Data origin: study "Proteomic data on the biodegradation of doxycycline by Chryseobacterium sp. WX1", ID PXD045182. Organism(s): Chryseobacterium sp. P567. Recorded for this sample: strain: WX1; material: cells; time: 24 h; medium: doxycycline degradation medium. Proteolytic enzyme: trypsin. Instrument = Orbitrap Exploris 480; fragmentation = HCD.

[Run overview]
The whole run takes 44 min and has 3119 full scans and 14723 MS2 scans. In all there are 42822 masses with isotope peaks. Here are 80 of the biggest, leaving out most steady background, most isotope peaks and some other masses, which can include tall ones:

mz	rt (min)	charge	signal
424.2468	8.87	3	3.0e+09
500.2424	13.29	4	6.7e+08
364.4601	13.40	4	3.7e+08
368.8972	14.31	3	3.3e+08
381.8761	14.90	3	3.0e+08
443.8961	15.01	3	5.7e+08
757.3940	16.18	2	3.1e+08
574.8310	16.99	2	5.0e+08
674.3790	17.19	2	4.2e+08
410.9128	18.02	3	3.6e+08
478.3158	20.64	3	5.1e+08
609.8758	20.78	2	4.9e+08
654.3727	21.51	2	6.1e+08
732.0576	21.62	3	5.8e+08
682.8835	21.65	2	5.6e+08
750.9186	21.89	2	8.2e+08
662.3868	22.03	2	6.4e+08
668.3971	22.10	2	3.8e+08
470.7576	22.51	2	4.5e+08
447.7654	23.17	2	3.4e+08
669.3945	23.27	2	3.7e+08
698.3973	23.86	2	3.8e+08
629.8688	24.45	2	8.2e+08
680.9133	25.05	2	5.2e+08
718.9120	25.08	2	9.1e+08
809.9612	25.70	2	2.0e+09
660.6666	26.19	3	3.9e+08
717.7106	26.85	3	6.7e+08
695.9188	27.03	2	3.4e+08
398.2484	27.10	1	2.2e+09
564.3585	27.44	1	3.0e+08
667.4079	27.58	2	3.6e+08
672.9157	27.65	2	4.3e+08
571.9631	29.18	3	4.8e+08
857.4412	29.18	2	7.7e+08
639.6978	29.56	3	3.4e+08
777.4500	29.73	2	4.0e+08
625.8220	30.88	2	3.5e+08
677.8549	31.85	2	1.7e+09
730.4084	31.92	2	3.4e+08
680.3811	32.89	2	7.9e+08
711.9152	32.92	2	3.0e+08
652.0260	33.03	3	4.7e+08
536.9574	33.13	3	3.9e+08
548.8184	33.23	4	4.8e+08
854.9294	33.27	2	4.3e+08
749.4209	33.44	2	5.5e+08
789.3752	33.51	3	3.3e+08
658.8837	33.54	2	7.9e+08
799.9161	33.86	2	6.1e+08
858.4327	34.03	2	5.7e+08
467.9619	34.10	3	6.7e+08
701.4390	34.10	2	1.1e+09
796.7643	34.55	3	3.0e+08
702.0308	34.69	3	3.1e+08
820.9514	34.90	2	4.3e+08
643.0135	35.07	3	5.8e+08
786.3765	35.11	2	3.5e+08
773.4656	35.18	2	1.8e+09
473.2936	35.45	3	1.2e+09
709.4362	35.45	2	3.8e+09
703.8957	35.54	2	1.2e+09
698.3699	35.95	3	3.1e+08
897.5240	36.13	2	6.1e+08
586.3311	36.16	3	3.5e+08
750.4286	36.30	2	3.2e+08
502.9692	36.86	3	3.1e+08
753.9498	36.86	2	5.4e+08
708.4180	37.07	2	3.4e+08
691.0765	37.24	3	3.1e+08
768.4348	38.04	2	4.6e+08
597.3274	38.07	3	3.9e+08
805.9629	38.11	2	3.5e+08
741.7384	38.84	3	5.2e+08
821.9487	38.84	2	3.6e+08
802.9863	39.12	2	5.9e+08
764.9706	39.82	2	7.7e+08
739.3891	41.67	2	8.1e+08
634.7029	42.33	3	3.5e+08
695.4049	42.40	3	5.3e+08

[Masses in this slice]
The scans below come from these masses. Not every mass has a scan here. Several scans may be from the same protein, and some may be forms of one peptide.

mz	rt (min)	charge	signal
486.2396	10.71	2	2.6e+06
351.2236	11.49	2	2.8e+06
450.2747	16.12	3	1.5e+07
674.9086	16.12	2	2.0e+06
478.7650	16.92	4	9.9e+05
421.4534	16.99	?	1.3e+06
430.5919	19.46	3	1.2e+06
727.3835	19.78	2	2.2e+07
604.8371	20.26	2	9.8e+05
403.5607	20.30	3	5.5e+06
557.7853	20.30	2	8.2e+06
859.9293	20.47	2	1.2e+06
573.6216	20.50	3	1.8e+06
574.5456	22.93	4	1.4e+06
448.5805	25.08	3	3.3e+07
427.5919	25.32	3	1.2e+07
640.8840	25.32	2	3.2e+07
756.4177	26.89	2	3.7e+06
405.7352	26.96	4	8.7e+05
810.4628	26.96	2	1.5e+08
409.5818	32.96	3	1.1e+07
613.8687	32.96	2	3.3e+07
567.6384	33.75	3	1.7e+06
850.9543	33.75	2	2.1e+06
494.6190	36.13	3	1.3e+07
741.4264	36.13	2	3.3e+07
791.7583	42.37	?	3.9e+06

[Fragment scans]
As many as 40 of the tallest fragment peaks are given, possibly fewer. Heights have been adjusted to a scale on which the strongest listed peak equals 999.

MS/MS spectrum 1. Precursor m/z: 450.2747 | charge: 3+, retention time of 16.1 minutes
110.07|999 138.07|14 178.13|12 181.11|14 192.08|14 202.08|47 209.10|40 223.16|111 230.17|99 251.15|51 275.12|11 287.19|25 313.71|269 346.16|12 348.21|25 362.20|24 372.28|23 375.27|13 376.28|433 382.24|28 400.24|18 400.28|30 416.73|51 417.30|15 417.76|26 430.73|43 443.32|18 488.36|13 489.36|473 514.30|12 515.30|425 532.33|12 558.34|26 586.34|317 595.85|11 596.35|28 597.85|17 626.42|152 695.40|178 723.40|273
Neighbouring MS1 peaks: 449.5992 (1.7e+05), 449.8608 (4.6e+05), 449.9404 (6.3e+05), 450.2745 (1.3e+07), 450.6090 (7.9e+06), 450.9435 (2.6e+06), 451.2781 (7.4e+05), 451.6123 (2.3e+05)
Peak assignments:
376.28,y1
489.36,y2
626.42,y3
313.71,y3(2+)
382.24,y4(2+)
417.76,y5(2+)
287.19,b1
400.28,b2
515.30,b3
586.34,b4
723.40,b5
362.20,b5(2+)
430.73,b6(2+)
372.28,a2
558.34,a4
695.40,a5
181.11,int AH-28
209.10,int AH
223.16,int HI-28
251.15,int HI
275.12,int HH
346.16,int AHH
110.07,immonium H
230.17,tag ion
Proposed peptide: [TMT6plex]-GIDAHHIK[TMT6plex] (confidence 99%)
From: Spore protein YkvP/CgeB glycosyl transferase-like domain-containing protein (EU348_01750, A0A411DHW5, Chryseobacterium indologenes)

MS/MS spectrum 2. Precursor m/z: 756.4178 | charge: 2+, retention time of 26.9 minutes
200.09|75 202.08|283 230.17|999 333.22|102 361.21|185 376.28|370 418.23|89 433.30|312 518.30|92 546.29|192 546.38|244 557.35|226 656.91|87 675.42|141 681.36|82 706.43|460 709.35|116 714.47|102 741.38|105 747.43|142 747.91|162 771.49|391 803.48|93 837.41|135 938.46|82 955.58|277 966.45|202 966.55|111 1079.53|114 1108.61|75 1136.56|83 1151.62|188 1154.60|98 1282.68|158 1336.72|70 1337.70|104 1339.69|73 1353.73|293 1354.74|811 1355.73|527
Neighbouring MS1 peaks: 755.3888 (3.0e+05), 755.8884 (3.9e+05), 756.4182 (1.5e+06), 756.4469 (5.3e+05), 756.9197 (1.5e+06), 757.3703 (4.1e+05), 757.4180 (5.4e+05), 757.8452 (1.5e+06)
Peak assignments:
376.28,y1
433.30,y2
546.38,y3
675.42,y4
803.48,y5
966.55,y6
1151.62,y8
361.21,b1
418.23,b2
546.29,b3
709.35,b4
837.41,b5
966.45,b6
1079.53,b7
1136.56,b8
333.22,a1
518.30,a3
681.36,a4
938.46,a6
747.91,precursor-17(2+)
230.17,tag ion
Proposed peptide: [TMT6plex]-MGQYQELGK[TMT6plex] (confidence 99%)
From: Alpha/beta hydrolase (EU348_08655, A0A411DLP1, Chryseobacterium indologenes)

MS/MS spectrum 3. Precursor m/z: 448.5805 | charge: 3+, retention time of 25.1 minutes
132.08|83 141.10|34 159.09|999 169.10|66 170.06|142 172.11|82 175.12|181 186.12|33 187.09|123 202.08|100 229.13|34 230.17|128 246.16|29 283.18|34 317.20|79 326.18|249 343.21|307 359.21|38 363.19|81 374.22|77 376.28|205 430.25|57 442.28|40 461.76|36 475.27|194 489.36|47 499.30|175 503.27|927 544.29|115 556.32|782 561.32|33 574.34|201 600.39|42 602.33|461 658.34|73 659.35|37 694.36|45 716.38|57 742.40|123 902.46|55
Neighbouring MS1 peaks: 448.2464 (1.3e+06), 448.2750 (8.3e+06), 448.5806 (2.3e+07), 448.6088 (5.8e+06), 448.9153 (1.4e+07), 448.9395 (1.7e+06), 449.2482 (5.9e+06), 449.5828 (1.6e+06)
Peak assignments:
175.12,y1
246.16,y2
343.21,y3
172.11,y3(2+)
442.28,y4
499.30,y5
556.32,y6
742.40,y7
317.20,b1
374.22,b2
503.27,b3
602.33,b4
902.46,b7
229.13,y2-17
326.18,y3-17
363.19,y7-17(2+)
475.27,a3
574.34,a4
141.10,int PA-28
169.10,int PA
159.09,immonium W
230.17,tag ion
Proposed peptide: [TMT6plex]-SGEVWGGVPAR (confidence 99%)
From: Gamma carbonic anhydrase family protein (EU348_05980, A0A411DK69, Chryseobacterium indologenes)

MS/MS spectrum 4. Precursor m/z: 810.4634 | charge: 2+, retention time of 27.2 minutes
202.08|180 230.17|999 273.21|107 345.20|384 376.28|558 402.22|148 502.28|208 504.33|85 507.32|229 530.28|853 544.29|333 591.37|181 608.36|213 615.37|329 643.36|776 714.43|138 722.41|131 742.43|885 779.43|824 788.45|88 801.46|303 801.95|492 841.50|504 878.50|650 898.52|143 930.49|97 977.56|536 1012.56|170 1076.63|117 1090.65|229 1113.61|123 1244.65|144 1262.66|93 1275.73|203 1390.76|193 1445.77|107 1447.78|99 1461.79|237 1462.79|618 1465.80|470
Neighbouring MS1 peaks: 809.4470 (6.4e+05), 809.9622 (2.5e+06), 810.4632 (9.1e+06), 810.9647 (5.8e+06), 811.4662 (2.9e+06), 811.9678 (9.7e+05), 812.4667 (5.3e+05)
Peak assignments:
376.28,y1
507.32,y2
608.36,y3
722.41,y4
779.43,y5
878.50,y6
977.56,y7
1090.65,y8
1275.73,y10
345.20,b1
402.22,b2
530.28,b3
643.36,b4
742.43,b5
841.50,b6
898.52,b7
1012.56,b8
1113.61,b9
1244.65,b10
502.28,a3
615.37,a4
714.43,a5
801.46,precursor-18(2+)
801.95,precursor-17(2+)
230.17,tag ion
Proposed peptide: [TMT6plex]-DGQIVVGNTMK[TMT6plex] (confidence 99%)
From: Dihydrolipoamide acetyltransferase component of pyruvate dehydrogenase complex (EU348_21620, A0A411DTF4, Chryseobacterium indologenes)

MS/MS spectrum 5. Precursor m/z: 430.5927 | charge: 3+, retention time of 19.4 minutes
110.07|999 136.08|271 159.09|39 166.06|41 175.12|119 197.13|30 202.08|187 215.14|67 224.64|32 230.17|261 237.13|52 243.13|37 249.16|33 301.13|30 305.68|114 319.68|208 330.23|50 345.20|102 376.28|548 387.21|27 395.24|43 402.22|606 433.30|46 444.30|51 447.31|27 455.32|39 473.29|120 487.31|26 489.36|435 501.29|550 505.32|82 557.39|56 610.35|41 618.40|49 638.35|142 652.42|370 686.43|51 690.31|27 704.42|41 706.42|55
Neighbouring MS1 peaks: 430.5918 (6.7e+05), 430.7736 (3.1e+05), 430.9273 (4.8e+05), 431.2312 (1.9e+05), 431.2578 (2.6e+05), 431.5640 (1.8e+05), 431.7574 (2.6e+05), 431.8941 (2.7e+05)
Peak assignments:
376.28,y1
489.36,y2
652.42,y3
395.24,y4(2+)
402.22,b2
501.29,b3
638.35,b4
319.68,b4(2+)
473.29,a3
610.35,a4
237.13,int VH
301.13,int HY
110.07,immonium H
136.08,immonium Y
230.17,tag ion
Proposed peptide: [TMT6plex]-GDVHYIK[TMT6plex] (confidence 98%)
From: Gamma carbonic anhydrase family protein (EU348_05980, A0A411DK69, Chryseobacterium indologenes)

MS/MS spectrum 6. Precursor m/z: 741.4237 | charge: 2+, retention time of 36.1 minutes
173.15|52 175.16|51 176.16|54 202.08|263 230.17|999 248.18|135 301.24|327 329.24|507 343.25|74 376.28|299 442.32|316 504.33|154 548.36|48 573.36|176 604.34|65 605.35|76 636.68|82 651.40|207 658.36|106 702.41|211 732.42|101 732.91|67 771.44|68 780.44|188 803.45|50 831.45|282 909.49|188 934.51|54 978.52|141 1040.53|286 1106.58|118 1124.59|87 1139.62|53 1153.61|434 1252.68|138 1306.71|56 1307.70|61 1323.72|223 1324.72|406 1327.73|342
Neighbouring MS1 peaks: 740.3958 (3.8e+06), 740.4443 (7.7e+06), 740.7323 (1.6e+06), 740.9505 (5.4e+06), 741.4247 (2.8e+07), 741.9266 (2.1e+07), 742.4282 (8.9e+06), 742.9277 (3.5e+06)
Peak assignments:
376.28,y1
504.33,y2
651.40,y3
780.44,y4
909.49,y5
1040.53,y6
1153.61,y7
329.24,b1
442.32,b2
573.36,b3
702.41,b4
831.45,b5
978.52,b6
1106.58,b7
301.24,a1
803.45,a5
732.42,precursor-18(2+)
732.91,precursor-17(2+)
230.17,tag ion
Proposed peptide: [TMT6plex]-VLMEEFQK[TMT6plex] (confidence 99%)
From: DUF1697 domain-containing protein (EG352_03940, A0AAD0YTR2, Chryseobacterium indologenes)

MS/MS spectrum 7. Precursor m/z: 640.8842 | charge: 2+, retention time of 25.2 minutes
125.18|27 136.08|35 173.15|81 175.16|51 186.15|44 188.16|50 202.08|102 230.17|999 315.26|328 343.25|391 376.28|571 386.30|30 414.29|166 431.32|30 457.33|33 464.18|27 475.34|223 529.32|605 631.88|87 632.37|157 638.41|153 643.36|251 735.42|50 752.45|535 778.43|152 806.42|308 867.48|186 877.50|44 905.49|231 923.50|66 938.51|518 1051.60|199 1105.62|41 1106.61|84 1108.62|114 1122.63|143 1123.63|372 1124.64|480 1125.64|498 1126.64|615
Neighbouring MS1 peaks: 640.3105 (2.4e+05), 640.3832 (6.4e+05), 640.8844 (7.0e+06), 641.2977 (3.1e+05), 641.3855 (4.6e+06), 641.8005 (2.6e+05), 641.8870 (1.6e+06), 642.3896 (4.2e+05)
Peak assignments:
376.28,y1
475.34,y2
638.41,y3
752.45,y4
867.48,y5
938.51,y6
343.25,b1
414.29,b2
529.32,b3
643.36,b4
806.42,b5
905.49,b6
457.33,y2-18
735.42,y4-17
315.26,a1
386.30,a2
778.43,a5
877.50,a6
631.88,precursor-18(2+)
632.37,precursor-17(2+)
464.18,int ADNY
136.08,immonium Y
230.17,tag ion
Proposed peptide: [TMT6plex]-IADNYVK[TMT6plex] (confidence 99%)
From: Gamma carbonic anhydrase family protein (EU348_05980, A0A411DK69, Chryseobacterium indologenes)

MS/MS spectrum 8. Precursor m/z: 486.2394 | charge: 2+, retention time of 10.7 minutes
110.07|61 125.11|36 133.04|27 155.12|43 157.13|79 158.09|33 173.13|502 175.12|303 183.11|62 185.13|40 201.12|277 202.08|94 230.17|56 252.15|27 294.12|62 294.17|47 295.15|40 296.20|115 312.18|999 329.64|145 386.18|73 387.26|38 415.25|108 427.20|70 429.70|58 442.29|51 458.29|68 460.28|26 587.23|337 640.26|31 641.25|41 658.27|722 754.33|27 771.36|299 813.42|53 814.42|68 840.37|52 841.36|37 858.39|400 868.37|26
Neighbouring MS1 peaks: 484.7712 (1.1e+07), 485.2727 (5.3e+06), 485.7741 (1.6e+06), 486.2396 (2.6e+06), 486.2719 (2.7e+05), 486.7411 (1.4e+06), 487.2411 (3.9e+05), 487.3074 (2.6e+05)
Peak assignments:
175.12,y1
312.18,y2
427.20,y3
587.23,y4
294.12,y4(2+)
658.27,y5
329.64,y5(2+)
771.36,y6
386.18,y6(2+)
858.39,y7
429.70,y7(2+)
201.12,b2
158.09,y1-17
294.17,y2-18
295.15,y2-17
640.26,y5-18
641.25,y5-17
754.33,y6-17
840.37,y7-18
841.36,y7-17
183.11,b2-18
296.20,b3-18
173.13,a2
157.13,int LA-28
185.13,int LA
110.07,immonium H
133.04,immonium C(cam)
Proposed peptide: LSLAC[Carbamidomethyl]DHR (confidence 99%)
From: Dihydrolipoamide acetyltransferase component of pyruvate dehydrogenase complex (EU348_21620, A0A411DTF4, Chryseobacterium indologenes)

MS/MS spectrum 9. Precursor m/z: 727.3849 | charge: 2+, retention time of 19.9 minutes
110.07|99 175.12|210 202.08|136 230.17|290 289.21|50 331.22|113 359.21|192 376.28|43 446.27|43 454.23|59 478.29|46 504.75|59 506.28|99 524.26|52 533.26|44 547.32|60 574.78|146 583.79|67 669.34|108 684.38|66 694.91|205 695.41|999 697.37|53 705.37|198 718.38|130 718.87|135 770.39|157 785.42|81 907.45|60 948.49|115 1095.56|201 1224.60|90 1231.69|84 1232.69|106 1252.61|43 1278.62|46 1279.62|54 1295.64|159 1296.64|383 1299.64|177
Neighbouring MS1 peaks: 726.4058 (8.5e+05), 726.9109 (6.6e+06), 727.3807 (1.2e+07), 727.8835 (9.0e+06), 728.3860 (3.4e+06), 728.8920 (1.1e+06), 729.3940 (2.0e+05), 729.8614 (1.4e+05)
Peak assignments:
175.12,y1
446.27,y4
547.32,y5
684.38,y6
785.42,y7
948.49,y8
1095.56,y9
359.21,b1
506.28,b2
669.34,b3
770.39,b4
907.45,b5
454.23,b5(2+)
504.75,b6(2+)
533.26,b7(2+)
583.79,b8(2+)
524.26,b7-18(2+)
574.78,b8-18(2+)
331.22,a1
478.29,a2
718.38,precursor-18(2+)
718.87,precursor-17(2+)
110.07,immonium H
230.17,tag ion
Proposed peptide: [TMT6plex]-EFYTHTGTLR (confidence 99%)
From: Uridine phosphorylase (EG352_01785, A0A1Z3VZK3, Chryseobacterium indologenes)

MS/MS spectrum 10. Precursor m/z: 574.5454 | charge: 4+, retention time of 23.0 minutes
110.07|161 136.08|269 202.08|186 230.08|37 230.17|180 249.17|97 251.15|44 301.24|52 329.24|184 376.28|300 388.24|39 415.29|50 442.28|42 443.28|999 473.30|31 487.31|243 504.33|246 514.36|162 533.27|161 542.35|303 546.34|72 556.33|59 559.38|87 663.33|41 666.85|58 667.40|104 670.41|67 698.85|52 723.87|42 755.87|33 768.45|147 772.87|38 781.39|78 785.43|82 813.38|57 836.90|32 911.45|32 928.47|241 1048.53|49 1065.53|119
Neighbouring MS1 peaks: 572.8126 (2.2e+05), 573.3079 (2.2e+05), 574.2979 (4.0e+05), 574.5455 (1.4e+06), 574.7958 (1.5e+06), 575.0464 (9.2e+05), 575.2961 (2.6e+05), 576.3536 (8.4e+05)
Peak assignments:
376.28,y1
504.33,y2
667.40,y3
768.45,y4
928.47,y5
1065.53,y6
533.27,y6(2+)
663.33,y8(2+)
698.85,y9(2+)
755.87,y10(2+)
813.38,y11(2+)
329.24,b1
443.28,b2
542.35,b3
670.41,b4
785.43,b5
487.31,y2-17
911.45,y5-17
666.85,y9-64(2+)
723.87,y10-64(2+)
781.39,y11-64(2+)
301.24,a1
415.29,a2
514.36,a3
230.08,int DN
251.15,int LH
110.07,immonium H
136.08,immonium Y
230.17,tag ion
Proposed peptide: [TMT6plex]-VNVQDNAM[Oxidation]LHC[Carbamidomethyl]TYQK[TMT6plex] (confidence 99%)
From: Gamma carbonic anhydrase family protein (EU348_05980, A0A411DK69, Chryseobacterium indologenes)

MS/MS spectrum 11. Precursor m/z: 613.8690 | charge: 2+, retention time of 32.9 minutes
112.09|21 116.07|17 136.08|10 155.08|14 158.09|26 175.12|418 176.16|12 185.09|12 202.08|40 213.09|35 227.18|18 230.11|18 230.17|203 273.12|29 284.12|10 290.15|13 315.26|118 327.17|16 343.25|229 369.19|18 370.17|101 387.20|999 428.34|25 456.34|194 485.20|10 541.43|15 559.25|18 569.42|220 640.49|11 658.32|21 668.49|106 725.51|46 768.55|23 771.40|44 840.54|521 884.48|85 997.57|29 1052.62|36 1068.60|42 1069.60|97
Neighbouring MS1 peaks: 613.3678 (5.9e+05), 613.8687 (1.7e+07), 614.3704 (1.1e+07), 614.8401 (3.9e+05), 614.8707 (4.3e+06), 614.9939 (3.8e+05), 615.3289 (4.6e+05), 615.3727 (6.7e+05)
Peak assignments:
175.12,y1
290.15,y2
387.20,y3
559.25,y5
658.32,y6
771.40,y7
884.48,y8
343.25,b1
456.34,b2
569.42,b3
668.49,b4
725.51,b5
840.54,b6
1052.62,b8
158.09,y1-17
273.12,y2-17
369.19,y3-18
370.17,y3-17
485.20,y4-17
315.26,a1
428.34,a2
541.43,a3
640.49,a4
185.09,int DP-28
213.09,int DP
227.18,int IL
112.09,immonium R-17
230.17,tag ion
Proposed peptide: [TMT6plex]-IILVGDPDR (confidence 99%)
From: Uridine phosphorylase (EG352_01785, A0A1Z3VZK3, Chryseobacterium indologenes)

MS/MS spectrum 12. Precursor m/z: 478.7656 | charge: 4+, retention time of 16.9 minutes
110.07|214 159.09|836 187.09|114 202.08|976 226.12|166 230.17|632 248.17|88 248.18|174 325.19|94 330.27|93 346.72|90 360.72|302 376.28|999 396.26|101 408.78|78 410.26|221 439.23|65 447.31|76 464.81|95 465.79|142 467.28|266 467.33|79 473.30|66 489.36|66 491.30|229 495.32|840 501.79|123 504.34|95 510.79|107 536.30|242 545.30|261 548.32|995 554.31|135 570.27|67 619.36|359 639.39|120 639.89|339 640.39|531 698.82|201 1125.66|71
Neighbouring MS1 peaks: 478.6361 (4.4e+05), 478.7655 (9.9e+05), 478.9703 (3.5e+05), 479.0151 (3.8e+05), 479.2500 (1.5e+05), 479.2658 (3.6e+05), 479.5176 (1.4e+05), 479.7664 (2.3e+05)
Peak assignments:
376.28,y1
491.30,y2
548.32,y3
619.36,y4
495.32,b2
248.17,b2(2+)
360.72,b4(2+)
410.26,b5(2+)
467.28,b6(2+)
510.79,b7(2+)
554.31,b8(2+)
473.30,y2-18
501.79,b7-18(2+)
545.30,b8-18(2+)
330.27,a1
467.33,a2
226.12,int PQ
325.19,int PQV
439.23,int PQVN
110.07,immonium H
159.09,immonium W
230.17,tag ion
Proposed peptide: K[TMT6plex]HPQVNSSWAGDK[TMT6plex] (confidence 60%); alternatively [TMT6plex]-KHPQVNSSWAGDK[TMT6plex] (confidence 40%)
From: Dihydrolipoamide acetyltransferase component of pyruvate dehydrogenase complex (EU348_21620, A0A411DTF4, Chryseobacterium indologenes)

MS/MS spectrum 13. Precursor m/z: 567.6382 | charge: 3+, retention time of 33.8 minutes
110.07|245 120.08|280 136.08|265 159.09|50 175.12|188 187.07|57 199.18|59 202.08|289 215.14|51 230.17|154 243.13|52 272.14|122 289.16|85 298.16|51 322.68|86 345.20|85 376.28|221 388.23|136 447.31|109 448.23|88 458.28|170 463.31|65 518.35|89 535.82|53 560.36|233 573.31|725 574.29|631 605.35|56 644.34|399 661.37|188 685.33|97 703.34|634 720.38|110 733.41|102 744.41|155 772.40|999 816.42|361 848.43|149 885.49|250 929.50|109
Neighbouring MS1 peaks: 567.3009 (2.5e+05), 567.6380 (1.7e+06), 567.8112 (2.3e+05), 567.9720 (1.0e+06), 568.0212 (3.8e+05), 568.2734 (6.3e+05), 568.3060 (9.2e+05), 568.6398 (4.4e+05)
Peak assignments:
175.12,y1
289.16,y2
388.23,y3
574.29,y5
703.34,y6
816.42,y7
929.50,y8
345.20,b1
458.28,b2
573.31,b3
644.34,b4
772.40,b5
885.49,b6
272.14,y2-17
685.33,y6-18
744.41,a5
187.07,int N[Deamidated]A
215.14,int LE-28
243.13,int LE
230.17,tag ion
Proposed peptide: [TMT6plex]-DIN[Deamidated]AQLLEGEVNR (confidence 99%)
From: Gamma carbonic anhydrase family protein (EU348_05980, A0A411DK69, Chryseobacterium indologenes)

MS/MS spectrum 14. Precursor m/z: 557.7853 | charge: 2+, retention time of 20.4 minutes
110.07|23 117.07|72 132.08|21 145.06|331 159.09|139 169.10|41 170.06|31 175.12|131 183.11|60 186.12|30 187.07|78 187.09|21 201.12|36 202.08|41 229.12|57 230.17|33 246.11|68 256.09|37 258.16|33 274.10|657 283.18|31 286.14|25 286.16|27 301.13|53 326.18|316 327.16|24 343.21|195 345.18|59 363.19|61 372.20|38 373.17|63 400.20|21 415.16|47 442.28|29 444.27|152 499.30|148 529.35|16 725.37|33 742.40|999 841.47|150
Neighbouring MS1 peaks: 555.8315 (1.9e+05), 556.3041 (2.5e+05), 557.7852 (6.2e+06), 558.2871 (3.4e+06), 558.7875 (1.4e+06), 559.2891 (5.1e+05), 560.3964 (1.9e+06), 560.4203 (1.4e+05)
Against scan 3, this peptide measures about 229.16 Da lighter. Shared peaks include scan 3's y1, y3, y4, y5 and y7. Shifted by that mass: that scan's b2 to 145.06, b3 to 274.10, b4 to 373.17.
Peak assignments:
175.12,y1
343.21,y3
442.28,y4
499.30,y5
742.40,y7
841.47,y8
145.06,b2
274.10,b3
373.17,b4
326.18,y3-17
725.37,y7-17
363.19,y7-17(2+)
256.09,b3-18
117.07,a2
246.11,a3
345.18,a4
169.10,int PA
187.07,int GE
201.12,int EV-28
229.12,int EV
258.16,int VW-28
286.14,int GEV
286.16,int VW
301.13,int WGG
400.20,int VWGG
159.09,immonium W
Proposed peptide: SGEVWGGVPAR (confidence 99%)
From: Gamma carbonic anhydrase family protein (EU348_05980, A0A411DK69, Chryseobacterium indologenes)

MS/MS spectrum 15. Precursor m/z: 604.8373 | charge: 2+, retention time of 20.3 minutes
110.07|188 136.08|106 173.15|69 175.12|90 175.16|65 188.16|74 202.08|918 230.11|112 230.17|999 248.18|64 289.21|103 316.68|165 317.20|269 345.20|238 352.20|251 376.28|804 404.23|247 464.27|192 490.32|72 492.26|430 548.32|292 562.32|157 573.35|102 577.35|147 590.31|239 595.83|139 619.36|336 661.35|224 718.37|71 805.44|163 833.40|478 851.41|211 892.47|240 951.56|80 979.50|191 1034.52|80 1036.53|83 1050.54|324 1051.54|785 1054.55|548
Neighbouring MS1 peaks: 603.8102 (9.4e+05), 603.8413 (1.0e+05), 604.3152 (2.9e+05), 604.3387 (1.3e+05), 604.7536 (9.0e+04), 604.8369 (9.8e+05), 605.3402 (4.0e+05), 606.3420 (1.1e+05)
Peak assignments:
376.28,y1
548.32,y3
619.36,y4
805.44,y5
892.47,y6
317.20,b1
404.23,b2
590.31,b3
661.35,b4
718.37,b5
833.40,b6
289.21,a1
562.32,a3
595.83,precursor-18(2+)
230.17,tag ion
Proposed peptide: [TMT6plex]-SSWAGDK[TMT6plex] (confidence 99%)
From: Dihydrolipoamide acetyltransferase component of pyruvate dehydrogenase complex (EU348_21620, A0A411DTF4, Chryseobacterium indologenes)

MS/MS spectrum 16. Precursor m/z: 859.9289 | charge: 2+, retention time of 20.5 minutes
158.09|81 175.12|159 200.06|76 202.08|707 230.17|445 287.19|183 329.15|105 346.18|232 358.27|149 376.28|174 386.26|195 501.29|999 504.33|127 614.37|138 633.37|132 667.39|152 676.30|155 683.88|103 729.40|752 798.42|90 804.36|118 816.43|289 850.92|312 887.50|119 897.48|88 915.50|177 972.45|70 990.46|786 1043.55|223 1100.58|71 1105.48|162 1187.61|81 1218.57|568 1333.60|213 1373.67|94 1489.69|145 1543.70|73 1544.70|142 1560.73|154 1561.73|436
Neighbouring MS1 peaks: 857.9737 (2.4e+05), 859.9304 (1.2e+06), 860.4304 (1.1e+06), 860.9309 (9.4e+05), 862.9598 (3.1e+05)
Peak assignments:
175.12,y1
346.18,y3
676.30,y7
804.36,y8
990.46,y10
1105.48,y11
1218.57,y12
1333.60,y13
287.19,b1
386.26,b2
501.29,b3
614.37,b4
729.40,b5
816.43,b6
915.50,b7
1043.55,b8
1100.58,b9
1187.61,b10
1373.67,b12
158.09,y1-17
329.15,y3-17
972.45,y10-18
798.42,b6-18
897.48,b7-18
358.27,a2
887.50,a7
850.92,precursor-18(2+)
230.17,tag ion
Proposed peptide: [TMT6plex]-GVDIN[Deamidated]SVQGSGENGR (confidence 99%)
From: Dihydrolipoamide acetyltransferase component of pyruvate dehydrogenase complex (EU348_21620, A0A411DTF4, Chryseobacterium indologenes)

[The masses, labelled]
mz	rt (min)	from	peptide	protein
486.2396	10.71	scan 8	LSLAC[Carbamidomethyl]DHR	Dihydrolipoamide acetyltransferase component of pyruvate dehydrogenase complex (A0A411DTF4)
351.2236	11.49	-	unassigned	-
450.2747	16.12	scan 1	[TMT6plex]-GIDAHHIK[TMT6plex]	Spore protein YkvP/CgeB glycosyl transferase-like domain-containing protein (A0A411DHW5)
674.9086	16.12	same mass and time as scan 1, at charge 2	[TMT6plex]-GIDAHHIK[TMT6plex]	Spore protein YkvP/CgeB glycosyl transferase-like domain-containing protein (A0A411DHW5)
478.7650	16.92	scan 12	K[TMT6plex]HPQVNSSWAGDK[TMT6plex] (site uncertain)	Dihydrolipoamide acetyltransferase component of pyruvate dehydrogenase complex (A0A411DTF4)
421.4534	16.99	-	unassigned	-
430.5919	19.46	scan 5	[TMT6plex]-GDVHYIK[TMT6plex]	Gamma carbonic anhydrase family protein (A0A411DK69)
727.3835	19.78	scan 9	[TMT6plex]-EFYTHTGTLR	Uridine phosphorylase (A0A1Z3VZK3)
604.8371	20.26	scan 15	[TMT6plex]-SSWAGDK[TMT6plex]	Dihydrolipoamide acetyltransferase component of pyruvate dehydrogenase complex (A0A411DTF4)
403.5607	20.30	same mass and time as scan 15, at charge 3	[TMT6plex]-SSWAGDK[TMT6plex]	Dihydrolipoamide acetyltransferase component of pyruvate dehydrogenase complex (A0A411DTF4)
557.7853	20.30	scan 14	SGEVWGGVPAR	Gamma carbonic anhydrase family protein (A0A411DK69)
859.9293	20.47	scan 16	[TMT6plex]-GVDIN[Deamidated]SVQGSGENGR	Dihydrolipoamide acetyltransferase component of pyruvate dehydrogenase complex (A0A411DTF4)
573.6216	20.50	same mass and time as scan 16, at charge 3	[TMT6plex]-GVDIN[Deamidated]SVQGSGENGR	Dihydrolipoamide acetyltransferase component of pyruvate dehydrogenase complex (A0A411DTF4)
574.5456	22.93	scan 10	[TMT6plex]-VNVQDNAM[Oxidation]LHC[Carbamidomethyl]TYQK[TMT6plex]	Gamma carbonic anhydrase family protein (A0A411DK69)
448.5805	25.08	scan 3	[TMT6plex]-SGEVWGGVPAR	Gamma carbonic anhydrase family protein (A0A411DK69)
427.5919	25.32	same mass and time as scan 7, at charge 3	[TMT6plex]-IADNYVK[TMT6plex]	Gamma carbonic anhydrase family protein (A0A411DK69)
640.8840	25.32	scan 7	[TMT6plex]-IADNYVK[TMT6plex]	Gamma carbonic anhydrase family protein (A0A411DK69)
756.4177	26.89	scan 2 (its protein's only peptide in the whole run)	[TMT6plex]-MGQYQELGK[TMT6plex]	Alpha/beta hydrolase (A0A411DLP1) (rests on one peptide)
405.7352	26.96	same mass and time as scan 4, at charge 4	[TMT6plex]-DGQIVVGNTMK[TMT6plex]	Dihydrolipoamide acetyltransferase component of pyruvate dehydrogenase complex (A0A411DTF4)
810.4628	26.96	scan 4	[TMT6plex]-DGQIVVGNTMK[TMT6plex]	Dihydrolipoamide acetyltransferase component of pyruvate dehydrogenase complex (A0A411DTF4)
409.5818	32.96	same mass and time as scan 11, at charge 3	[TMT6plex]-IILVGDPDR	Uridine phosphorylase (A0A1Z3VZK3)
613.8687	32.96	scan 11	[TMT6plex]-IILVGDPDR	Uridine phosphorylase (A0A1Z3VZK3)
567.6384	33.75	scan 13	[TMT6plex]-DIN[Deamidated]AQLLEGEVNR	Gamma carbonic anhydrase family protein (A0A411DK69)
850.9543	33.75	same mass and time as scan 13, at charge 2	[TMT6plex]-DIN[Deamidated]AQLLEGEVNR	Gamma carbonic anhydrase family protein (A0A411DK69)
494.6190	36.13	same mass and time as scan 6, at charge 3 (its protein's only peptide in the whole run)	[TMT6plex]-VLMEEFQK[TMT6plex]	DUF1697 domain-containing protein (A0AAD0YTR2) (rests on one peptide)
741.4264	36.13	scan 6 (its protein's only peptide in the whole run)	[TMT6plex]-VLMEEFQK[TMT6plex]	DUF1697 domain-containing protein (A0AAD0YTR2) (rests on one peptide)
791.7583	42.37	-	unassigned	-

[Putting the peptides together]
- Scans 3, 5, 7, 10, 13 and 14: 5 peptides of Gamma carbonic anhydrase family protein (EU348_05980, A0A411DK69, Chryseobacterium indologenes). These scans cover residues 46-52, 57-71, 131-141 and 145-164 of its 178 residues.
- Scans 4, 8, 12, 15 and 16: 5 peptides of Dihydrolipoamide acetyltransferase component of pyruvate dehydrogenase complex (EU348_21620, A0A411DTF4, Chryseobacterium indologenes). These scans cover residues 258-272, 376-388 and 487-505 of its 531 residues.
- Scans 9 and 11: 2 peptides of Uridine phosphorylase (EG352_01785, A0A1Z3VZK3, Chryseobacterium indologenes). These scans cover residues 32-40 and 59-68 of its 284 residues.